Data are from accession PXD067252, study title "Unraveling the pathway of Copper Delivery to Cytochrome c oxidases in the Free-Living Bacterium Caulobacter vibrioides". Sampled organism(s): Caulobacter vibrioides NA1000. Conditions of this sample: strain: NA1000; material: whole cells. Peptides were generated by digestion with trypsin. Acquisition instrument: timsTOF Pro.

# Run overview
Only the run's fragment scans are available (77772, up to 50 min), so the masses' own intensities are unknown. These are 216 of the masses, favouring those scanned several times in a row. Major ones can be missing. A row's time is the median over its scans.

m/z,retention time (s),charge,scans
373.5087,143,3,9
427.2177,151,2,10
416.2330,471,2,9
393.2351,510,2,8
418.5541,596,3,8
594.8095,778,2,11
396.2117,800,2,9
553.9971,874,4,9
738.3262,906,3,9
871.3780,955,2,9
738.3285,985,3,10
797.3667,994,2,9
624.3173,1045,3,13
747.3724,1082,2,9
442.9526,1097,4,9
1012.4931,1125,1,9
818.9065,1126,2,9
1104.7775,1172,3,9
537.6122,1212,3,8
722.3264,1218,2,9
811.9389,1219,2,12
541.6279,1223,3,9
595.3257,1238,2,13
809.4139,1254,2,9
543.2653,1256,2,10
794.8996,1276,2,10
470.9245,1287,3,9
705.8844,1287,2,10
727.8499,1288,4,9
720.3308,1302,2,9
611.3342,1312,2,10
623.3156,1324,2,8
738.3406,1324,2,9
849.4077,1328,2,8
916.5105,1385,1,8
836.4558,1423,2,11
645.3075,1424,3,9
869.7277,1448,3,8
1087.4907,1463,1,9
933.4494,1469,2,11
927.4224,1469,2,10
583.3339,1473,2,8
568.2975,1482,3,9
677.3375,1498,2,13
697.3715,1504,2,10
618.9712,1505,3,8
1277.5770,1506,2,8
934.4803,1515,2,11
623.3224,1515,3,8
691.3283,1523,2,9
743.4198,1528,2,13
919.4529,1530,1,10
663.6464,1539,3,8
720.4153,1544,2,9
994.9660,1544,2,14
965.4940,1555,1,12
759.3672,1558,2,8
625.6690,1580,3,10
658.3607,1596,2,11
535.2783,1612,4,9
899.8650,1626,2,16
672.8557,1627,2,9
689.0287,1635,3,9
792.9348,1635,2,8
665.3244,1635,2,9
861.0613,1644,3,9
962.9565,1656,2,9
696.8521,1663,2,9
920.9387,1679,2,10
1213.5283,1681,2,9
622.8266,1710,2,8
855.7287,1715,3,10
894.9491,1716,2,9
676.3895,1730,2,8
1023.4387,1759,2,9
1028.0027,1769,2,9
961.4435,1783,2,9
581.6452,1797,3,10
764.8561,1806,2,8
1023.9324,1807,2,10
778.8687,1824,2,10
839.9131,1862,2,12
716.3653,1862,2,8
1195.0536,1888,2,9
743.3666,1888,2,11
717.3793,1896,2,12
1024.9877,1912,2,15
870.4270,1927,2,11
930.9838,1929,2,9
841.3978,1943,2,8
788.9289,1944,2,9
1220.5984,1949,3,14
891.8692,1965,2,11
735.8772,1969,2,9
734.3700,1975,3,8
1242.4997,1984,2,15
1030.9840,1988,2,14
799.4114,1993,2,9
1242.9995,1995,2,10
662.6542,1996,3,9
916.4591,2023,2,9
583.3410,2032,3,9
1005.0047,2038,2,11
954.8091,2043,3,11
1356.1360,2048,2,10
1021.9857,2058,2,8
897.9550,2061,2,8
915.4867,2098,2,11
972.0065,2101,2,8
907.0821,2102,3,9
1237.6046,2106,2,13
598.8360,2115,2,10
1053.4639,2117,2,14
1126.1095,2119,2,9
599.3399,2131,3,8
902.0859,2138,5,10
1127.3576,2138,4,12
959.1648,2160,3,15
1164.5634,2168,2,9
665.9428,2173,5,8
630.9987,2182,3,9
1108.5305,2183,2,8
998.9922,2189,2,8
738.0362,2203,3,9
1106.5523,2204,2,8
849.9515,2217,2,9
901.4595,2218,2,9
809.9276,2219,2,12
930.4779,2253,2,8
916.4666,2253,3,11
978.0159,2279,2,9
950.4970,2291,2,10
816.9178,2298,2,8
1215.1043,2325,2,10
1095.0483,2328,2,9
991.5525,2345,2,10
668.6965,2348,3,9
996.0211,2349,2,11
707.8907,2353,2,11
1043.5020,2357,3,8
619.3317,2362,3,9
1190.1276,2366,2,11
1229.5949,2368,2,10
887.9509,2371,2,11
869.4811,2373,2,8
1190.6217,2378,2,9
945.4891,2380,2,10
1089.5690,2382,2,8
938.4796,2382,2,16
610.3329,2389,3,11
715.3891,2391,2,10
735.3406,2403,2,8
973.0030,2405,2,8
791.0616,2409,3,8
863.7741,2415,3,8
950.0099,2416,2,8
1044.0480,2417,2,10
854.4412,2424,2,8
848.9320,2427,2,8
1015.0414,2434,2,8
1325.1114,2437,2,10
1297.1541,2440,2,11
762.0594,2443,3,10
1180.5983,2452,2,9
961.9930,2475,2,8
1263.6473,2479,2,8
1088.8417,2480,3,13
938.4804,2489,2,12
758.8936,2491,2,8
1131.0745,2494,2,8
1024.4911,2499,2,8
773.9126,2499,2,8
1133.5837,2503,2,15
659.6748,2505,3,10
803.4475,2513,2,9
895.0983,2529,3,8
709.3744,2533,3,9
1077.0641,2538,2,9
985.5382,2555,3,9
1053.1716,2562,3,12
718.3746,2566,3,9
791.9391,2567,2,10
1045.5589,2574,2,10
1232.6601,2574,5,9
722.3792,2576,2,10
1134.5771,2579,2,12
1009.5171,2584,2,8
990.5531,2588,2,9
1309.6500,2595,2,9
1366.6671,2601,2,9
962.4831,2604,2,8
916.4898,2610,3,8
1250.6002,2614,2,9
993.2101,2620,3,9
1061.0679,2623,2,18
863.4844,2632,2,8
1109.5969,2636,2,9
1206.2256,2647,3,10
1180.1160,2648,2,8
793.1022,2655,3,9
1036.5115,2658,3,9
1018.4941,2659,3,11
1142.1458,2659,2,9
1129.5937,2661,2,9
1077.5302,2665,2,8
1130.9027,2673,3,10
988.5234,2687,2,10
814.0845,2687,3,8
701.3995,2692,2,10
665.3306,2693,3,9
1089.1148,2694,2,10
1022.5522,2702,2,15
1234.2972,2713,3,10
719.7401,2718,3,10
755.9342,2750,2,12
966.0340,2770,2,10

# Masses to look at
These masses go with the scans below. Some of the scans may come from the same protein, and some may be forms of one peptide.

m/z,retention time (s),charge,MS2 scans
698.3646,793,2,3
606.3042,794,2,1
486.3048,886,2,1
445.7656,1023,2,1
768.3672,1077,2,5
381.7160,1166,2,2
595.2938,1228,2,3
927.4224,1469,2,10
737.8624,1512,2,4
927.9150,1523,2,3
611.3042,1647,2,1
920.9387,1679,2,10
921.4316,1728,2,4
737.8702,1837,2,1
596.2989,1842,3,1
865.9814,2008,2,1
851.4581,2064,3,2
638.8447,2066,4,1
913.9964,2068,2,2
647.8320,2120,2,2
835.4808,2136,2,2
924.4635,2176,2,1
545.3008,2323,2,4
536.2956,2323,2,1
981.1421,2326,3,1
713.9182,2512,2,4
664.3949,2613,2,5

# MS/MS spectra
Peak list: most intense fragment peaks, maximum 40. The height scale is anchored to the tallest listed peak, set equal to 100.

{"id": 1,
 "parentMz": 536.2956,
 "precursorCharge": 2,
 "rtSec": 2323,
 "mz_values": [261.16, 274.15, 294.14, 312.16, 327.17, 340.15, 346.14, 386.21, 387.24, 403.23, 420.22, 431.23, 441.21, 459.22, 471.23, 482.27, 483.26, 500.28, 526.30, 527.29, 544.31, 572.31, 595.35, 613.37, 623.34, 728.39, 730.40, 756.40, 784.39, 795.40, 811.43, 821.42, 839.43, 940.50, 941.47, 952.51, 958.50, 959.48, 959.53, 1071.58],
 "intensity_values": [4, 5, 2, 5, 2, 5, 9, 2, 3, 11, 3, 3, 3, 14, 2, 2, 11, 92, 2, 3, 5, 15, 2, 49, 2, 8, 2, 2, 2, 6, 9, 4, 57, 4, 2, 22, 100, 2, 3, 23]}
Putative IDs:
- LFT[-18.0106]DLPLDR (high)
Protein: Tyrosine--tRNA ligase (tyrS, B8GWL9)
Fragment matches: [(958.50, "y8"), (500.28, "y4"), (613.37, "y5"), (1071.58, "precursor"), (572.31, "b5"), (459.22, "b4"), (403.23, "y3"), (483.26, "y4-NH3"), (346.14, "internal-FT[-18.0106]D"), (811.43, "y7"), (728.39, "y6"), (544.31, "a5"), (312.16, "internal-T[-18.0106]DL"), (261.16, "b2"), (940.50, "y8-H2O"), (431.23, "a4"), (527.29, "precursor-H2O^2"), (441.21, "b4-H2O"), (386.21, "y3-NH3"), (941.47, "y8-NH3"), (595.35, "y5-H2O"), (482.27, "y4-H2O")]

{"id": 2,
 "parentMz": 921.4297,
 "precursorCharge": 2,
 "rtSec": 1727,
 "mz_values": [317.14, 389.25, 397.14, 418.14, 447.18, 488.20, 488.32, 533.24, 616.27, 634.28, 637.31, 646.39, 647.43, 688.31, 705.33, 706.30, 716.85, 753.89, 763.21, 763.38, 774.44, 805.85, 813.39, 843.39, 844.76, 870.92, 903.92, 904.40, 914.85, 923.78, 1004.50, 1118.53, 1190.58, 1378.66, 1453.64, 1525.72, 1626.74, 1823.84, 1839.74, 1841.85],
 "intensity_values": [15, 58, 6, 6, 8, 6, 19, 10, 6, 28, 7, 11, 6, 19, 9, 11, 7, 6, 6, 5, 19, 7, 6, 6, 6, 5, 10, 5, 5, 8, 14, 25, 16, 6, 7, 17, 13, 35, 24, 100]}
Putative IDs:
- SQTFSTADDN[+0.9840]QSAVTIR (high)
Protein: Chaperone protein DnaK (dnaK, P20442)
Fragment matches: [(1841.85, "precursor"), (389.25, "y3"), (634.28, "b6-H2O"), (488.32, "y4"), (774.44, "y7"), (1525.72, "y14"), (1190.58, "y11"), (317.14, "b3"), (1004.50, "y9"), (1626.74, "y15"), (646.39, "y6"), (706.30, "b7-NH3"), (533.24, "b5-H2O"), (705.33, "b7-H2O"), (447.18, "b4-NH3"), (637.31, "y12-H2O^2"), (1378.66, "y13")]

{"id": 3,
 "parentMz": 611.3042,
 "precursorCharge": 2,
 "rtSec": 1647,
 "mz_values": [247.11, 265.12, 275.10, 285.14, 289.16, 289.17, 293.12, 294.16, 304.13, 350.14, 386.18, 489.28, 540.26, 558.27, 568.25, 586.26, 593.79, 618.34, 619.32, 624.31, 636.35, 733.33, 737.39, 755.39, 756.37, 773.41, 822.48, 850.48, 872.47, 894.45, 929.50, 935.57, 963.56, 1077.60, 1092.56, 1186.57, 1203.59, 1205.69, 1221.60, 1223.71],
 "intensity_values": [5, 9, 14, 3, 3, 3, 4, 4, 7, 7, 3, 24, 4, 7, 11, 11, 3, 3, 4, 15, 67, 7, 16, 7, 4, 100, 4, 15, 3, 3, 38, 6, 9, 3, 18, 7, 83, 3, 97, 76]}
Putative IDs:
- EYGVHFTVNR (very high)
Protein: Tyrosine--tRNA ligase (tyrS, B8GWL9)
Fragment matches: [(773.41, "y6"), (1221.60, "precursor"), (636.35, "y5"), (929.50, "y8"), (489.28, "y4"), (1092.56, "y9"), (275.10, "b2-H2O"), (586.26, "b5"), (568.25, "b5-H2O"), (265.12, "a2"), (755.39, "y6-H2O"), (350.14, "b3"), (733.33, "b6"), (558.27, "a5"), (294.16, "internal-GVH"), (293.12, "b2"), (619.32, "y5-NH3"), (756.37, "y6-NH3"), (285.14, "internal-HF"), (872.47, "y7"), (618.34, "y5-H2O"), (386.18, "internal-HFT"), (289.16, "y2")]

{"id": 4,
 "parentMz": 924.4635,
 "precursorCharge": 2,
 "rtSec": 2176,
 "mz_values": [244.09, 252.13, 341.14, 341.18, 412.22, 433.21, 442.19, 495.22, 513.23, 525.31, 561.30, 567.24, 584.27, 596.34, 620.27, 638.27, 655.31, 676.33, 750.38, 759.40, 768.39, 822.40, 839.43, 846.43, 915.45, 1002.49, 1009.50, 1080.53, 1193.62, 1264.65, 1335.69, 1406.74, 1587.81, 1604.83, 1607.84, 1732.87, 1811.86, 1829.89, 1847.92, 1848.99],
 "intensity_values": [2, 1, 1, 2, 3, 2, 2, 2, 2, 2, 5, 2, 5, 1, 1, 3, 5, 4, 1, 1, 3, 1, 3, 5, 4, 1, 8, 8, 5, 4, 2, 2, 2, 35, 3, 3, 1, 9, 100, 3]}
Putative IDs:
- NEPTAAALAYGLDKNDGK (very high)
Protein: Chaperone protein DnaK (dnaK, P20442)
Fragment matches: [(1847.92, "precursor"), (1604.83, "y16"), (1009.50, "y9"), (1080.53, "y10"), (846.43, "y8"), (655.31, "b7"), (1193.62, "y11"), (584.27, "b6"), (561.30, "y5"), (1264.65, "y12"), (915.45, "precursor-H2O^2"), (676.33, "y6"), (839.43, "b9"), (768.39, "b8"), (412.22, "internal-PTAAA"), (638.27, "b7-NH3"), (513.23, "b5"), (1587.81, "y16-NH3"), (341.18, "internal-PTAA"), (442.19, "b4"), (495.22, "b5-H2O"), (525.31, "internal-PTAAAL"), (1335.69, "y13"), (1406.74, "y14"), (433.21, "y4"), (567.24, "b6-NH3"), (244.09, "b2"), (1002.49, "b10"), (750.38, "b8-H2O"), (341.14, "b3"), (822.40, "b9-NH3")]

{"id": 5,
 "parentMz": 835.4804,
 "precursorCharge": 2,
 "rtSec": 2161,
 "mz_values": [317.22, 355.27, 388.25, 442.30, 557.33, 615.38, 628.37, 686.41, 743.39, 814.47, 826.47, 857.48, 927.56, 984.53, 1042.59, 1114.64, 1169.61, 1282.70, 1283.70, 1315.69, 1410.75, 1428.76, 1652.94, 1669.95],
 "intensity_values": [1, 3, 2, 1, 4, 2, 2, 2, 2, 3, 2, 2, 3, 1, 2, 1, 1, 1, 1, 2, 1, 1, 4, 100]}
Putative IDs:
- KLLSDADIQANIAGIK (very high)
Protein: Tyrosine--tRNA ligase (tyrS, B8GWL9)
Fragment matches: [(1669.95, "precursor"), (557.33, "b5"), (814.47, "y8"), (927.56, "y9"), (355.27, "b3"), (1315.69, "y13"), (686.41, "y7"), (388.25, "y4"), (628.37, "b6"), (615.38, "y6"), (826.47, "precursor-H2O^2"), (1042.59, "y10"), (743.39, "b7"), (442.30, "b4"), (1283.70, "b12+i"), (1169.61, "b11"), (1282.70, "b12"), (984.53, "b9"), (1410.75, "b14"), (1428.76, "y14"), (317.22, "y3")]

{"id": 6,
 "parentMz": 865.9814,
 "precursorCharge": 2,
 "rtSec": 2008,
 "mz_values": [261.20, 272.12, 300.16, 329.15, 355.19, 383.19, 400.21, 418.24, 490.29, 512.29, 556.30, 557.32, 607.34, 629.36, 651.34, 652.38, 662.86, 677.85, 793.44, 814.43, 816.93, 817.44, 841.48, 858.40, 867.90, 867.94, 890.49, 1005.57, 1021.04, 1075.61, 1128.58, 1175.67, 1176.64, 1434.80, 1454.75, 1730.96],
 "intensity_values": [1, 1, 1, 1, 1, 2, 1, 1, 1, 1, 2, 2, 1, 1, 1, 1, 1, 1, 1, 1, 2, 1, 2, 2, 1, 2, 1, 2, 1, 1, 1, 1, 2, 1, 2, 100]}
Putative IDs:
- VGAAEKTAIETGITELK (high)
Protein: Chaperone protein DnaK (dnaK, P20442)
Fragment matches: [(1730.96, "precursor"), (556.30, "b6"), (1454.75, "b15-NH3"), (841.48, "b9"), (890.49, "y8"), (1175.67, "y11"), (490.29, "y4"), (1128.58, "b12"), (652.38, "y12^2"), (662.86, "b14-H2O^2")]

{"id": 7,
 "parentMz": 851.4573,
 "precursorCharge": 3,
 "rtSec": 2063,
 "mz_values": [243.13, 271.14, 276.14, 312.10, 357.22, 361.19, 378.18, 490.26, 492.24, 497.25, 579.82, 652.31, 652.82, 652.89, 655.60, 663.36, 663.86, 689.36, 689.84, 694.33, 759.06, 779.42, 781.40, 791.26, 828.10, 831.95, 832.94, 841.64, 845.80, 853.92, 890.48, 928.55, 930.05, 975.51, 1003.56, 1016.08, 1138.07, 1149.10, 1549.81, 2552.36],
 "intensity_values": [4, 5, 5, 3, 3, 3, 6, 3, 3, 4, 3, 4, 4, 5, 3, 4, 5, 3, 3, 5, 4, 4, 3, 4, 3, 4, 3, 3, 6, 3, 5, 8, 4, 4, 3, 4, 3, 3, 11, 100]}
Putative IDs:
- ALAEHGDKVGAAEKTAIETGITELK (high)
Protein: Chaperone protein DnaK (dnaK, P20442)
Fragment matches: [(2552.36, "precursor"), (1549.81, "b16"), (845.80, "precursor-NH3^3"), (890.48, "y8"), (694.33, "b7"), (930.05, "y18^2"), (975.51, "b20^2"), (779.42, "y15-NH3^2"), (831.95, "b17^2"), (1138.07, "b23-H2O^2"), (689.36, "b14^2"), (1003.56, "y9"), (579.82, "y11-NH3^2"), (1149.10, "y22^2")]

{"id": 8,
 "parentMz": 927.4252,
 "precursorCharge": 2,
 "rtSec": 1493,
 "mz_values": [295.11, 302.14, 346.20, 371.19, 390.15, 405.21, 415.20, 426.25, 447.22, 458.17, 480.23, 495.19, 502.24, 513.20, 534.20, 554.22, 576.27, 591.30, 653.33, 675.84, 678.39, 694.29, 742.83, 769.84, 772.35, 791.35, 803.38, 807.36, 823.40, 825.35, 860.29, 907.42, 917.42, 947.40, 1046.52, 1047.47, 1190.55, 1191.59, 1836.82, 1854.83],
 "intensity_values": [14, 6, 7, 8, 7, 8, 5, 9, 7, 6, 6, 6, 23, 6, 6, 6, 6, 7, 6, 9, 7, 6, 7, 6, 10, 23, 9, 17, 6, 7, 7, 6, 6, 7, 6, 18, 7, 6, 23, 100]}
Putative IDs:
- LGEAMYAAQQGSAEGGDAK (high)
Protein: Chaperone protein DnaK (dnaK, P20442)
Fragment matches: [(791.35, "y9"), (502.24, "b5"), (1047.47, "y11"), (371.19, "b4"), (447.22, "y5"), (576.27, "y6"), (917.42, "b9-H2O")]

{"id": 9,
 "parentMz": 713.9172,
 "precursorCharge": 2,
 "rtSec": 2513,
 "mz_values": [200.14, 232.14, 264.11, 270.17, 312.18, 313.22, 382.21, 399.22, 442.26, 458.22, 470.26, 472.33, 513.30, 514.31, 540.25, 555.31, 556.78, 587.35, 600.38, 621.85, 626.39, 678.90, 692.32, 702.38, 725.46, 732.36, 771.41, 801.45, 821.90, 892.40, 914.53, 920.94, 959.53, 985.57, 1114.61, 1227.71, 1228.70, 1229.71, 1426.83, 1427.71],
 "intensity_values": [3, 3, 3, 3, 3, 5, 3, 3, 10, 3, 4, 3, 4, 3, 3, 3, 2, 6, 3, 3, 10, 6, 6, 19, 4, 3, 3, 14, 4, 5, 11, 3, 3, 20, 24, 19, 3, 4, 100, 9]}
Putative IDs:
- AKLEALVDDLIAR (very high)
Protein: Chaperone protein DnaK (dnaK, P20442)
Fragment matches: [(1426.83, "precursor"), (1114.61, "y10"), (985.57, "y9"), (702.38, "y6"), (1227.71, "y11"), (801.45, "y7"), (914.53, "y8"), (442.26, "b4"), (626.39, "b6"), (587.35, "y5"), (313.22, "b3"), (725.46, "b7"), (513.30, "b5"), (472.33, "y4"), (200.14, "b2")]

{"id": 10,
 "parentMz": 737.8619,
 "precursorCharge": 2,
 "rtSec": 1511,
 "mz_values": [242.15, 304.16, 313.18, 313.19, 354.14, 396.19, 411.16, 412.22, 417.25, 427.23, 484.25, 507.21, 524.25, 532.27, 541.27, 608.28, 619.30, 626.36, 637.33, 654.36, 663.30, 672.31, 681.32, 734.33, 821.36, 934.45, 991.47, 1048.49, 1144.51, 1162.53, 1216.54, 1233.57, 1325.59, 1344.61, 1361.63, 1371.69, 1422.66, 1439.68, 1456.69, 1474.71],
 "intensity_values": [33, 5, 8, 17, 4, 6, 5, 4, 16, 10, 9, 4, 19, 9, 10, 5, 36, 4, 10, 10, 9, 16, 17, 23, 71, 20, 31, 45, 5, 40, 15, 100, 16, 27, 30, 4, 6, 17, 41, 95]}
Putative IDs:
- IQANGGLSDSDIER (very high)
Protein: Chaperone protein DnaK (dnaK, P20442)
Fragment matches: [(1233.57, "y12"), (1474.71, "precursor"), (821.36, "y7"), (1048.49, "y10"), (1162.53, "y11"), (619.30, "y5"), (242.15, "b2"), (991.47, "y9"), (1361.63, "y13"), (1344.61, "y13-NH3"), (734.33, "y6"), (934.45, "y8"), (524.25, "b6-NH3"), (681.32, "y13^2"), (313.19, "b3"), (672.31, "y13-H2O^2"), (417.25, "y3"), (1216.54, "y12-NH3"), (541.27, "b6"), (637.33, "b7-NH3"), (427.23, "b4"), (654.36, "b7"), (484.25, "b5"), (532.27, "y4"), (608.28, "y12-H2O^2"), (304.16, "y2"), (626.36, "a7")]

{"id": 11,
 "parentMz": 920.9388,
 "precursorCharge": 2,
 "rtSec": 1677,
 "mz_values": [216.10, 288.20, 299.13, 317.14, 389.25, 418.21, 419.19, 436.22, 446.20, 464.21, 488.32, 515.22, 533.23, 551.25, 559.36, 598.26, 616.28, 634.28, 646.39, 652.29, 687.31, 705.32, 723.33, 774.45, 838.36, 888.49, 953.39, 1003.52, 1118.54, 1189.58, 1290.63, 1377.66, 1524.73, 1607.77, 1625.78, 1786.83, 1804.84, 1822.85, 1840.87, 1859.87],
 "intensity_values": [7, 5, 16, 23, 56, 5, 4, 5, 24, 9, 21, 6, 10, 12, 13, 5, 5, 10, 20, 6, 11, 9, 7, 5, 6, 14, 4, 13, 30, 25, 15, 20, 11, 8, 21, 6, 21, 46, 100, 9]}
Relative to scan 2, the neutral mass is about 0.98 Da lighter. Recurring here: scan 2's b3, y3, y4, y6 and y7. Shifted by that mass: that scan's y9 to 1003.52, y11 to 1189.58, y13 to 1377.66, y14 to 1524.73, y15 to 1625.78.
Putative IDs:
- SQTFSTADDNQSAVTIR (very high)
Protein: Chaperone protein DnaK (dnaK, P20442)
Fragment matches: [(1840.87, "precursor"), (389.25, "y3"), (1118.54, "y10"), (1189.58, "y11"), (446.20, "b4-H2O"), (317.14, "b3"), (1625.78, "y15"), (488.32, "y4"), (646.39, "y6"), (1377.66, "y13"), (299.13, "b3-H2O"), (1290.63, "y12"), (888.49, "y8"), (1003.52, "y9"), (559.36, "y5"), (551.25, "b5"), (1524.73, "y14"), (533.23, "b5-H2O"), (634.28, "b6-H2O"), (464.21, "b4"), (705.32, "b7-H2O"), (1607.77, "y15-H2O"), (216.10, "b2"), (723.33, "b7"), (652.29, "b6"), (838.36, "b8"), (436.22, "a4"), (288.20, "y2"), (774.45, "y7"), (953.39, "b9")]

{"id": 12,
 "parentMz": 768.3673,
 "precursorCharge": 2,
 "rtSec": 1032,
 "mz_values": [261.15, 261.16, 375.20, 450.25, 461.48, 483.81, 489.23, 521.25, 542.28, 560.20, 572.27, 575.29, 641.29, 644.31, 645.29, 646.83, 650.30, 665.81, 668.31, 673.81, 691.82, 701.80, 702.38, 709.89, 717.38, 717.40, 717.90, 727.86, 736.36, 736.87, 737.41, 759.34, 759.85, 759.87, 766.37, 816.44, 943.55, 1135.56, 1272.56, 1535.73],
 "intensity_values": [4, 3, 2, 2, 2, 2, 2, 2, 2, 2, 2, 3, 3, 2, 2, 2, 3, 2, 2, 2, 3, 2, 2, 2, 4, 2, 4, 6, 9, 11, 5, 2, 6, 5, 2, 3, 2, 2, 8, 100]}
Putative IDs:
- VFQGERPM[+15.9949]AQDNK (high)
Protein: Chaperone protein DnaK (dnaK, P20442)
Fragment matches: [(1535.73, "precursor"), (736.36, "precursor-CH4SO^2"), (1272.56, "y11-NH3"), (759.85, "precursor-NH3^2"), (717.38, "b6"), (575.29, "y5"), (572.27, "b10-NH3^2"), (375.20, "b3"), (645.29, "y11^2")]

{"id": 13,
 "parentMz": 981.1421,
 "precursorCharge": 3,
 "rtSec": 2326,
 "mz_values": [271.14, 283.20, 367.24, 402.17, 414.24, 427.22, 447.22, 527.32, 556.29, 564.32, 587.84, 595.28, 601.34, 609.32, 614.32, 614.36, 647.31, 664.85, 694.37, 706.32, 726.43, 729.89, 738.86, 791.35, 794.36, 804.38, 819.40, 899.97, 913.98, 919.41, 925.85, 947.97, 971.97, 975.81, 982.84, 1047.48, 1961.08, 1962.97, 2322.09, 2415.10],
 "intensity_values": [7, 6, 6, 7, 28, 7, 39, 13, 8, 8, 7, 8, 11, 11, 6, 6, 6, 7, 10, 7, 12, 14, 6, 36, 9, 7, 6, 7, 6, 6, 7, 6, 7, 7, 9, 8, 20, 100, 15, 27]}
Against scan 8, this peptide measures about 1087.57 Da heavier. The peaks in common include that scan's y5, y9 and y11.
Putative IDs:
- TQALIQASM[+15.9949]KLGEAMYAAQQGSAEGGDAK (high)
Protein: Chaperone protein DnaK (dnaK, P20442)
Fragment matches: [(447.22, "y5"), (791.35, "y9"), (414.24, "b4"), (2415.10, "y24"), (729.89, "b14^2"), (527.32, "b5"), (726.43, "b7"), (601.34, "b11^2"), (694.37, "b13^2"), (1047.48, "y11"), (595.28, "y13^2"), (919.41, "y10"), (947.97, "b18^2"), (647.31, "y7")]

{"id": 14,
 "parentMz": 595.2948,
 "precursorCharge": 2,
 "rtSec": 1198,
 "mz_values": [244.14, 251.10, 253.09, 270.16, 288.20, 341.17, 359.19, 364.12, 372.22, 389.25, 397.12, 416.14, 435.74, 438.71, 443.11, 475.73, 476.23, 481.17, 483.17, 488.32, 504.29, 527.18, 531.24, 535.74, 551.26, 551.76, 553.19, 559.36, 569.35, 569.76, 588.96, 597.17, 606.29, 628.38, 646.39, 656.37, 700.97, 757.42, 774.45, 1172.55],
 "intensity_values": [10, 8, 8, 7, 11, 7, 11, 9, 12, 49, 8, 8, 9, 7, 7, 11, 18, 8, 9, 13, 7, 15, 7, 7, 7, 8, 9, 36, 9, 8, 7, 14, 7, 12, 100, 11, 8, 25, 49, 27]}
Compared with scan 11, this peptide measures about 651.29 Da lighter. Recurring here: scan 11's y2, y3, y4, y5, y6 and y7.
Putative IDs:
- ADDNQSAVTIR (very high)
Protein: Chaperone protein DnaK (dnaK, P20442)
Fragment matches: [(646.39, "y6"), (774.45, "y7"), (389.25, "y3"), (559.36, "y5"), (757.42, "y7-NH3"), (488.32, "y4"), (372.22, "y3-NH3"), (628.38, "y6-H2O"), (288.20, "y2"), (359.19, "internal-SAVT"), (435.74, "y8-H2O^2"), (551.76, "y10-NH3^2+i"), (416.14, "b4"), (551.26, "y10-NH3^2")]

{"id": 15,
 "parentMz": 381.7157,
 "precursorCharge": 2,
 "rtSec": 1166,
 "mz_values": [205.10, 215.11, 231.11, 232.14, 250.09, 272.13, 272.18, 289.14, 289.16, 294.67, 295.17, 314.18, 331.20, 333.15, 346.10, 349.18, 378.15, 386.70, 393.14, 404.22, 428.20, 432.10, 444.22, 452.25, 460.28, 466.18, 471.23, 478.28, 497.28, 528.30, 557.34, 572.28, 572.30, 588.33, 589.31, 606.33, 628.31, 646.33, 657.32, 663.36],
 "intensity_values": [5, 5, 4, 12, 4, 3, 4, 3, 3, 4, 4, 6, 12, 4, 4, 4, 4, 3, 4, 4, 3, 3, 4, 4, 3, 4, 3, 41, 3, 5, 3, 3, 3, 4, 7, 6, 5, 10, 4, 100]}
Putative IDs:
- VGQFVGR (very high)
Protein: Sec-independent protein translocase protein TatB (tatB, B8GX56)
Fragment matches: [(663.36, "y6"), (478.28, "y4"), (232.14, "y2"), (331.20, "y3"), (646.33, "y6-NH3"), (589.31, "y5-NH3"), (606.33, "y5"), (314.18, "y3-NH3"), (215.11, "y2-NH3")]

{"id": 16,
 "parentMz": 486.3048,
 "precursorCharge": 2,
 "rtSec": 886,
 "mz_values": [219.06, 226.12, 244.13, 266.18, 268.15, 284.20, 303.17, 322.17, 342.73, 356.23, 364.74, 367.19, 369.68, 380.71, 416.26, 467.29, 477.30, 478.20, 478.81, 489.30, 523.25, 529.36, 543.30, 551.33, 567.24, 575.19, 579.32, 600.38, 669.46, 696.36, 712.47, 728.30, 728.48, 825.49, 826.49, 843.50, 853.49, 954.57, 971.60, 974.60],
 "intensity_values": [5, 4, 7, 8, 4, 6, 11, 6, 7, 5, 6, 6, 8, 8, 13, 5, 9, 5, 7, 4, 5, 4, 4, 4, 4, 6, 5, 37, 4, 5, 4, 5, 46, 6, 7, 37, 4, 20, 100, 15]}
Putative IDs:
- KDKLALQR (very high)
Protein: Chaperone protein DnaK (dnaK, P20442)
Fragment matches: [(971.60, "precursor"), (728.48, "y6"), (843.50, "y7"), (600.38, "y5"), (416.26, "y3"), (303.17, "y2"), (477.30, "precursor-H2O^2"), (244.13, "b2"), (826.49, "y7-NH3"), (364.74, "y6^2"), (825.49, "y7-H2O"), (356.23, "y6-NH3^2"), (467.29, "b4-H2O"), (226.12, "b2-H2O")]

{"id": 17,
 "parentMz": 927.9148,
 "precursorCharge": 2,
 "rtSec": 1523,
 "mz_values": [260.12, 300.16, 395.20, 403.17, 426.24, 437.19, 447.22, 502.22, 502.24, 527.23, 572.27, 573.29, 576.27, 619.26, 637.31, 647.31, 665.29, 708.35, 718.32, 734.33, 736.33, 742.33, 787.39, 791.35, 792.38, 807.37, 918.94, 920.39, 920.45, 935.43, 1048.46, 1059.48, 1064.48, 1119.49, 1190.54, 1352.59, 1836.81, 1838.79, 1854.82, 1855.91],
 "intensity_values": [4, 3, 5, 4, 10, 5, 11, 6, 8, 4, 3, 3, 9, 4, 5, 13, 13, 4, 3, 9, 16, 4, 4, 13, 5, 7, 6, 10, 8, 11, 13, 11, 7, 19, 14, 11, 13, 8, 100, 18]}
Compared with scan 8, the neutral mass is about 0.98 Da heavier. Recurring here: that scan's b5, y5, y6 and y9. Shifted by that mass: scan 8's y11 to 1048.46.
Putative IDs:
- LGEAMYAAQQ[+0.9840]GSAEGGDAK (very high)
Protein: Chaperone protein DnaK (dnaK, P20442)
Fragment matches: [(1854.82, "precursor"), (1119.49, "y12"), (736.33, "b7"), (1190.54, "y13"), (647.31, "y7"), (791.35, "y9"), (1048.46, "y11"), (665.29, "b6"), (447.22, "y5"), (935.43, "b9"), (920.39, "y10"), (734.33, "y8"), (576.27, "y6"), (502.24, "b5"), (1064.48, "b10"), (807.37, "b8"), (437.19, "internal-AMYA"), (637.31, "a6"), (718.32, "b7-H2O"), (300.16, "b3")]

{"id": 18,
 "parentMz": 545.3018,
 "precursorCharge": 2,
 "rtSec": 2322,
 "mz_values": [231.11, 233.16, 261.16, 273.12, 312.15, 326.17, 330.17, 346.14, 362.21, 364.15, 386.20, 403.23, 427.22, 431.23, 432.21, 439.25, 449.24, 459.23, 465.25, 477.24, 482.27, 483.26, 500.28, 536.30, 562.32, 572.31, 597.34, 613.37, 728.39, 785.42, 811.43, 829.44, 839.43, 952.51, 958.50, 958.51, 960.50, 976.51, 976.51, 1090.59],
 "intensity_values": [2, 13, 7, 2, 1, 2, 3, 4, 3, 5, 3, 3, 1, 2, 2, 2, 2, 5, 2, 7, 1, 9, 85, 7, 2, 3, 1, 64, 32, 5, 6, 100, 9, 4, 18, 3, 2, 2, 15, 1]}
Relative to scan 1, this peptide measures about 18.01 Da heavier. Recurring here: that scan's b2, y3, y4, y5 and y6. Moved by the same mass: scan 1's b4 to 477.24, y7 to 829.44, y8 to 976.51.
Putative IDs:
- LFTDLPLDR (very high)
Protein: Tyrosine--tRNA ligase (tyrS, B8GWL9)
Fragment matches: [(829.44, "y7"), (500.28, "y4"), (613.37, "y5"), (728.39, "y6"), (958.50, "y8-H2O"), (233.16, "a2"), (483.26, "y4-NH3"), (261.16, "b2"), (477.24, "b4"), (536.30, "precursor-H2O^2"), (811.43, "y7-H2O"), (364.15, "internal-FTD"), (459.23, "b4-H2O"), (346.14, "internal-FTD-H2O"), (403.23, "y3"), (572.31, "b5-H2O"), (362.21, "b3"), (386.20, "y3-NH3"), (330.17, "internal-TDL"), (976.51, "y8"), (449.24, "a4"), (273.12, "y2-NH3"), (326.17, "internal-DLP"), (312.15, "internal-TDL-H2O"), (482.27, "y4-H2O")]

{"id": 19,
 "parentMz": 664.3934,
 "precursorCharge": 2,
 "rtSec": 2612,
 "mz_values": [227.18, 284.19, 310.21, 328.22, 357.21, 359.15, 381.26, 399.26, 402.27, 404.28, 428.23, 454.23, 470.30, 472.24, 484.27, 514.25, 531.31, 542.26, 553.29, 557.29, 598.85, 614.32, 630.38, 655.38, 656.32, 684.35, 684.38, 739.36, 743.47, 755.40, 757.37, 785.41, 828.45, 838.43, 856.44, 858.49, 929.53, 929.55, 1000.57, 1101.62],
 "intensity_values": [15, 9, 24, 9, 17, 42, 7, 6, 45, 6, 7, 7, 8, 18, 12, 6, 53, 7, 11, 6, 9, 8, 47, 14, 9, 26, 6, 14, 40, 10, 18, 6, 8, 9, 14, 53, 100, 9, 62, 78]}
Putative IDs:
- LITAADLVEGVVK (very high)
Protein: Tyrosine--tRNA ligase (tyrS, B8GWL9)
Fragment matches: [(929.53, "y9"), (1101.62, "y11"), (1000.57, "y10"), (531.31, "y5"), (858.49, "y8"), (630.38, "y6"), (402.27, "y4"), (359.15, "internal-TAAD"), (743.47, "y7"), (310.21, "b3-H2O"), (357.21, "internal-ITAA"), (227.18, "b2"), (328.22, "b3"), (598.85, "y12-H2O^2"), (470.30, "b5"), (399.26, "b4")]

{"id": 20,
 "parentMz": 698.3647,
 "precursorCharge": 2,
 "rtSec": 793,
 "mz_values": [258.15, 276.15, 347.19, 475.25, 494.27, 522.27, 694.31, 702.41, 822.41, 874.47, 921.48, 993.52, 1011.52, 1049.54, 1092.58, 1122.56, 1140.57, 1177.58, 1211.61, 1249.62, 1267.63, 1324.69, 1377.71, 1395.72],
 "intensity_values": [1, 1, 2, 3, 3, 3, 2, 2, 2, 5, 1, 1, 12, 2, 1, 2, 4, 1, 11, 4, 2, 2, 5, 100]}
Putative IDs:
- ALAEHGDKVGAAEK (very high)
Protein: Chaperone protein DnaK (dnaK, P20442)
Fragment matches: [(1395.72, "precursor"), (1011.52, "y10"), (1211.61, "y12"), (874.47, "y9"), (1140.57, "y11"), (1249.62, "b13"), (522.27, "b5"), (494.27, "a5"), (475.25, "y5"), (1049.54, "b11"), (1324.69, "y13"), (694.31, "b7"), (347.19, "y3"), (1122.56, "y11-H2O"), (702.41, "y7"), (822.41, "b8"), (921.48, "b9"), (258.15, "y2-H2O"), (276.15, "y2"), (993.52, "y10-H2O")]

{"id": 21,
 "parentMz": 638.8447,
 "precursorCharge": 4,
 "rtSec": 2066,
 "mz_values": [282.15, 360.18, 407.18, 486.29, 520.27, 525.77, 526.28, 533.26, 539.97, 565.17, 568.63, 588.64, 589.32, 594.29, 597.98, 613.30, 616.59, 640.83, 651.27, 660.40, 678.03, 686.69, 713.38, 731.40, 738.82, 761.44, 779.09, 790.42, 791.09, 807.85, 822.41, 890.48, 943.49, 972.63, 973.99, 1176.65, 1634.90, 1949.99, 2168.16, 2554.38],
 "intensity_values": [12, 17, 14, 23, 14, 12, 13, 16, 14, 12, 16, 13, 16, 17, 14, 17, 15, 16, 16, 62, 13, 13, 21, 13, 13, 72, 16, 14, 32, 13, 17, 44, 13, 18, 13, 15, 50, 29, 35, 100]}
Putative IDs:
- ALAEHGDKVGAAEKTAIETGITELK (high)
Protein: Chaperone protein DnaK (dnaK, P20442)
Fragment matches: [(761.44, "y7"), (660.40, "y6"), (890.48, "y8"), (2168.16, "y21"), (1949.99, "b20"), (822.41, "b8"), (597.98, "b18^3")]

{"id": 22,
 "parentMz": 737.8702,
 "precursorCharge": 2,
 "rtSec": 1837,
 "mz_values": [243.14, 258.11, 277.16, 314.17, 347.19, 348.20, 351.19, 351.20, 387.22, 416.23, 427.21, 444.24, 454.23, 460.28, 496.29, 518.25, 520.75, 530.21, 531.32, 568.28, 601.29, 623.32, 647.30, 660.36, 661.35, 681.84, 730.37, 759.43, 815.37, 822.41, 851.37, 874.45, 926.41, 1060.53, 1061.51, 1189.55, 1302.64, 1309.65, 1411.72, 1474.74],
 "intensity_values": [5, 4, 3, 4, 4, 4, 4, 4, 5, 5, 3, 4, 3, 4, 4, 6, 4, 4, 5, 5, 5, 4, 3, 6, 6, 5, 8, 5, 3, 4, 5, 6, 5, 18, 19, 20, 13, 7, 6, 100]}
Putative IDs:
- TALEGEDVEAIQ[+0.9840]AK (high)
Protein: Chaperone protein DnaK (dnaK, P20442)
Fragment matches: [(1189.55, "y11"), (1060.53, "y10"), (1302.64, "y12"), (660.36, "y6"), (874.45, "y8"), (531.32, "y5"), (759.43, "y7"), (601.29, "b6"), (926.41, "b9-H2O"), (460.28, "y4"), (314.17, "internal-ALE"), (347.19, "y3"), (454.23, "b5-H2O"), (815.37, "b8")]

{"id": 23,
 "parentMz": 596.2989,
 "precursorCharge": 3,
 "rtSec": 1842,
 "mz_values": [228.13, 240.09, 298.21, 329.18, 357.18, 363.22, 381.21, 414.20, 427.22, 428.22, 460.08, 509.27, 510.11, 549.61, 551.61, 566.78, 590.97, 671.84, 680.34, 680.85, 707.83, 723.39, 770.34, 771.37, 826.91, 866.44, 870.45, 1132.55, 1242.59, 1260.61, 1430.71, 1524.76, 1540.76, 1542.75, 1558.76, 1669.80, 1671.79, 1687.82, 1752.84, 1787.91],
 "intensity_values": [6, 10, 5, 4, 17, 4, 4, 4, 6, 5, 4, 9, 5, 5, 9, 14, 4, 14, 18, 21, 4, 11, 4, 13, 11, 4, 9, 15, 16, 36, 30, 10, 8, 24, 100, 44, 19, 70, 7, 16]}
Putative IDs:
- VQQ[+0.9840]AVQDFFGREPHK (high)
- VQ[+0.9840]QAVQDFFGREPHK (very low)
Protein: Chaperone protein DnaK (dnaK, P20442)
Fragment matches under the best match: [(1687.82, "y14"), (1669.80, "y14-H2O"), (1260.61, "y10"), (1430.71, "y12"), (1542.75, "y13-NH3"), (680.85, "y11^2+i"), (680.34, "y11^2"), (357.18, "b3"), (1242.59, "y10-H2O"), (1132.55, "y9"), (671.84, "y11-NH3^2"), (566.78, "y9^2"), (771.37, "y13-H2O^2"), (723.39, "y6"), (509.27, "y8^2"), (870.45, "y7"), (427.22, "y7-NH3^2"), (228.13, "b2"), (428.22, "b4"), (414.20, "internal-AVQD"), (329.18, "a3")]

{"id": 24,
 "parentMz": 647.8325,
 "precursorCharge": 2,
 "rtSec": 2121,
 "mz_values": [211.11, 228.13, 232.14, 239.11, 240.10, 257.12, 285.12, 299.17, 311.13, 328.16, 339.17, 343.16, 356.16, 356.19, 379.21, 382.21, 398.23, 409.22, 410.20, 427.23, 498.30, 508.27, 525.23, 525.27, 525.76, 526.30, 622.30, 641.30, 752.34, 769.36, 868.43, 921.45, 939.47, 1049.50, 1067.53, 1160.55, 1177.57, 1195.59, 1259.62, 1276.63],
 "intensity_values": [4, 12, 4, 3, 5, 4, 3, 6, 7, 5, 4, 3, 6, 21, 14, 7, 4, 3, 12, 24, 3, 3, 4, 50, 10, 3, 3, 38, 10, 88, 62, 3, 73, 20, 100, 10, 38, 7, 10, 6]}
Putative IDs:
- VQQAVQDFFGR (very high)
Protein: Chaperone protein DnaK (dnaK, P20442)
Fragment matches: [(1067.53, "y9"), (769.36, "y6"), (939.47, "y8"), (868.43, "y7"), (1177.57, "y10-H2O"), (641.30, "y5"), (427.23, "b4"), (356.19, "b3"), (379.21, "y3"), (410.20, "b4-NH3"), (228.13, "b2"), (752.34, "y6-NH3"), (1195.59, "y10"), (299.17, "internal-QAV"), (328.16, "internal-QQA"), (257.12, "internal-QQ"), (211.11, "b2-NH3"), (339.17, "b3-NH3"), (232.14, "y2"), (409.22, "b4-H2O"), (526.30, "b5"), (343.16, "internal-VQD"), (498.30, "a5")]

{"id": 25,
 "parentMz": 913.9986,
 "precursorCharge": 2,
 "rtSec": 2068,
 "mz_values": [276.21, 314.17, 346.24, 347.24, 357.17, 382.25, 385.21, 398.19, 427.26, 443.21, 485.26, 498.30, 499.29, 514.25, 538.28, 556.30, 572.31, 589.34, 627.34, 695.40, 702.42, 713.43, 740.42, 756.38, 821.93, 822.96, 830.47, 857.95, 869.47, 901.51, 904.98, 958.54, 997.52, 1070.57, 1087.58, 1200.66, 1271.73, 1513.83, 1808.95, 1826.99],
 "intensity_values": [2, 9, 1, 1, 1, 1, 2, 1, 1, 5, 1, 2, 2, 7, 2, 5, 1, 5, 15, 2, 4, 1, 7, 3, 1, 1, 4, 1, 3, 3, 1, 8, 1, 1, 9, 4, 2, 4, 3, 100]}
Putative IDs:
- IAELEALEGAQINEAKK (very high)
Protein: Tyrosine--tRNA ligase (tyrS, B8GWL9)
Fragment matches: [(1826.99, "precursor"), (627.34, "b6"), (314.17, "b3"), (1087.58, "y10"), (958.54, "y9"), (740.42, "b7"), (443.21, "internal-AELE"), (556.30, "b5"), (589.34, "y5"), (1513.83, "y14"), (702.42, "y6"), (1200.66, "y11"), (830.47, "y7"), (869.47, "b8"), (901.51, "y8"), (538.28, "b5-H2O"), (572.31, "y5-NH3"), (821.93, "y15^2"), (346.24, "y3"), (997.52, "b10"), (904.98, "precursor-H2O^2"), (427.26, "b4")]

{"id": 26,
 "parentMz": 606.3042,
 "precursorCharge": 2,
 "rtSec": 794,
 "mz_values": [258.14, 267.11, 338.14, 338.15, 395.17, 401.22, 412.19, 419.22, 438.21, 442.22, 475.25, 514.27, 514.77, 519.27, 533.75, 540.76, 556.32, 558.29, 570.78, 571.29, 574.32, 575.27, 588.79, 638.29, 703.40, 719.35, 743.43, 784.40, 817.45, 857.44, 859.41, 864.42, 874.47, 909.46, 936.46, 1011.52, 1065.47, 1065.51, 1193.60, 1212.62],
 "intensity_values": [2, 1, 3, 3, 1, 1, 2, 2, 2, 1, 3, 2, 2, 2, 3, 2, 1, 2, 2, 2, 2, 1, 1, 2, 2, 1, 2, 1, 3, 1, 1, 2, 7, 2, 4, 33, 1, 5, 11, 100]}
Against scan 20, the neutral mass is about 184.12 Da lighter. The peaks in common include scan 20's y5, y9 and y10. Shifted by that mass: that scan's b5 to 338.14 (b3 here), b8 to 638.29 (b6 here), b13 to 1065.51 (b11 here).
Putative IDs:
- AEHGDKVGAAEK (very high)
Protein: Chaperone protein DnaK (dnaK, P20442)
Fragment matches: [(1011.52, "y10"), (874.47, "y9"), (1065.51, "b11"), (936.46, "b10"), (338.14, "b3"), (817.45, "y8"), (475.25, "y5"), (438.21, "internal-HGDK"), (570.78, "y11^2"), (574.32, "y6"), (638.29, "b6"), (258.14, "y2-H2O"), (719.35, "b7-H2O"), (556.32, "y6-H2O"), (857.44, "y9-NH3"), (395.17, "b4")]

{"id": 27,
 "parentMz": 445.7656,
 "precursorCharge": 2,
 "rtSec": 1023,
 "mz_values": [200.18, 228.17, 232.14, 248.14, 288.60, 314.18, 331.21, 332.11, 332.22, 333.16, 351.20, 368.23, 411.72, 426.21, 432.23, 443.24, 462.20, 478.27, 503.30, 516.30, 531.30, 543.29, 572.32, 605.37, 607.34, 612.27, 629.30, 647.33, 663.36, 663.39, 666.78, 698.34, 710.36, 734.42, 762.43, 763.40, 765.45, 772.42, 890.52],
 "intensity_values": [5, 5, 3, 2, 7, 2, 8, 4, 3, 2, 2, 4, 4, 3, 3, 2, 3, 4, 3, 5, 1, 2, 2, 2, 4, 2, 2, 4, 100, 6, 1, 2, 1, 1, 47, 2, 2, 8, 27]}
Against scan 15, the neutral mass is about 128.10 Da heavier. Shared peaks include that scan's y2, y3, y4 and y6.
Putative IDs:
- KVGQFVGR (very high)
Protein: Sec-independent protein translocase protein TatB (tatB, B8GX56)
Fragment matches: [(663.36, "y6"), (762.43, "y7"), (890.52, "precursor"), (331.21, "y3"), (228.17, "b2"), (200.18, "a2"), (478.27, "y4"), (232.14, "y2"), (333.16, "internal-GQF"), (314.18, "y3-NH3"), (543.29, "b5-NH3")]

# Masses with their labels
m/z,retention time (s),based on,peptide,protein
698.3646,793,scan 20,ALAEHGDKVGAAEK,dnaK
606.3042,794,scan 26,AEHGDKVGAAEK,dnaK
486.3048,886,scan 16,KDKLALQR,dnaK
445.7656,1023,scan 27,KVGQFVGR,tatB
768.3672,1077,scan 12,VFQGERPM[+15.9949]AQDNK,dnaK
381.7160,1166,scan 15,VGQFVGR,tatB
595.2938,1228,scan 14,ADDNQSAVTIR,dnaK
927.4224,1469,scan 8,LGEAMYAAQQGSAEGGDAK,dnaK
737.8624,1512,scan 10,IQANGGLSDSDIER,dnaK
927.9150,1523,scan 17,LGEAMYAAQQ[+0.9840]GSAEGGDAK,dnaK
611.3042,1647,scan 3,EYGVHFTVNR,tyrS
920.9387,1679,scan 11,SQTFSTADDNQSAVTIR,dnaK
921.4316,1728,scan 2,SQTFSTADDN[+0.9840]QSAVTIR,dnaK
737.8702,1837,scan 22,TALEGEDVEAIQ[+0.9840]AK,dnaK
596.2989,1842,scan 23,VQQ[+0.9840]AVQDFFGREPHK (site uncertain),dnaK
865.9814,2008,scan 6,VGAAEKTAIETGITELK,dnaK
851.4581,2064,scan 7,ALAEHGDKVGAAEKTAIETGITELK,dnaK
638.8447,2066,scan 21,ALAEHGDKVGAAEKTAIETGITELK,dnaK
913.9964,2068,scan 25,IAELEALEGAQINEAKK,tyrS
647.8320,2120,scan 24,VQQAVQDFFGR,dnaK
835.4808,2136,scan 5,KLLSDADIQANIAGIK,tyrS
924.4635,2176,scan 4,NEPTAAALAYGLDKNDGK,dnaK
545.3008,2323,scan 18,LFTDLPLDR,tyrS
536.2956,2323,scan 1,LFT[-18.0106]DLPLDR,tyrS
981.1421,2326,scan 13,TQALIQASM[+15.9949]KLGEAMYAAQQGSAEGGDAK,dnaK
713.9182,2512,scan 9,AKLEALVDDLIAR,dnaK
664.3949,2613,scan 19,LITAADLVEGVVK,tyrS

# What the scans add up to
- Scans 1, 3, 5, 18, 19 and 25: 5 peptides of Tyrosine--tRNA ligase (tyrS, B8GWL9). These scans cover residues 95-110, 146-155, 278-303 and 393-405 of its 419 residues.
- Scans 2, 4, 6, 7, 8, 9, 10, 11, 12, 13, 14, 16, 17, 20, 21, 22, 23, 24 and 26: 16 peptides of Chaperone protein DnaK (dnaK, P20442). These scans cover residues 170-187, 249-256, 298-310, 344-358, 418-447, 496-509 and 544-611 of its 631 residues.
- Scans 15 and 27: 2 peptides of Sec-independent protein translocase protein TatB (tatB, B8GX56). These scans cover residues 32-39 of its 200 residues.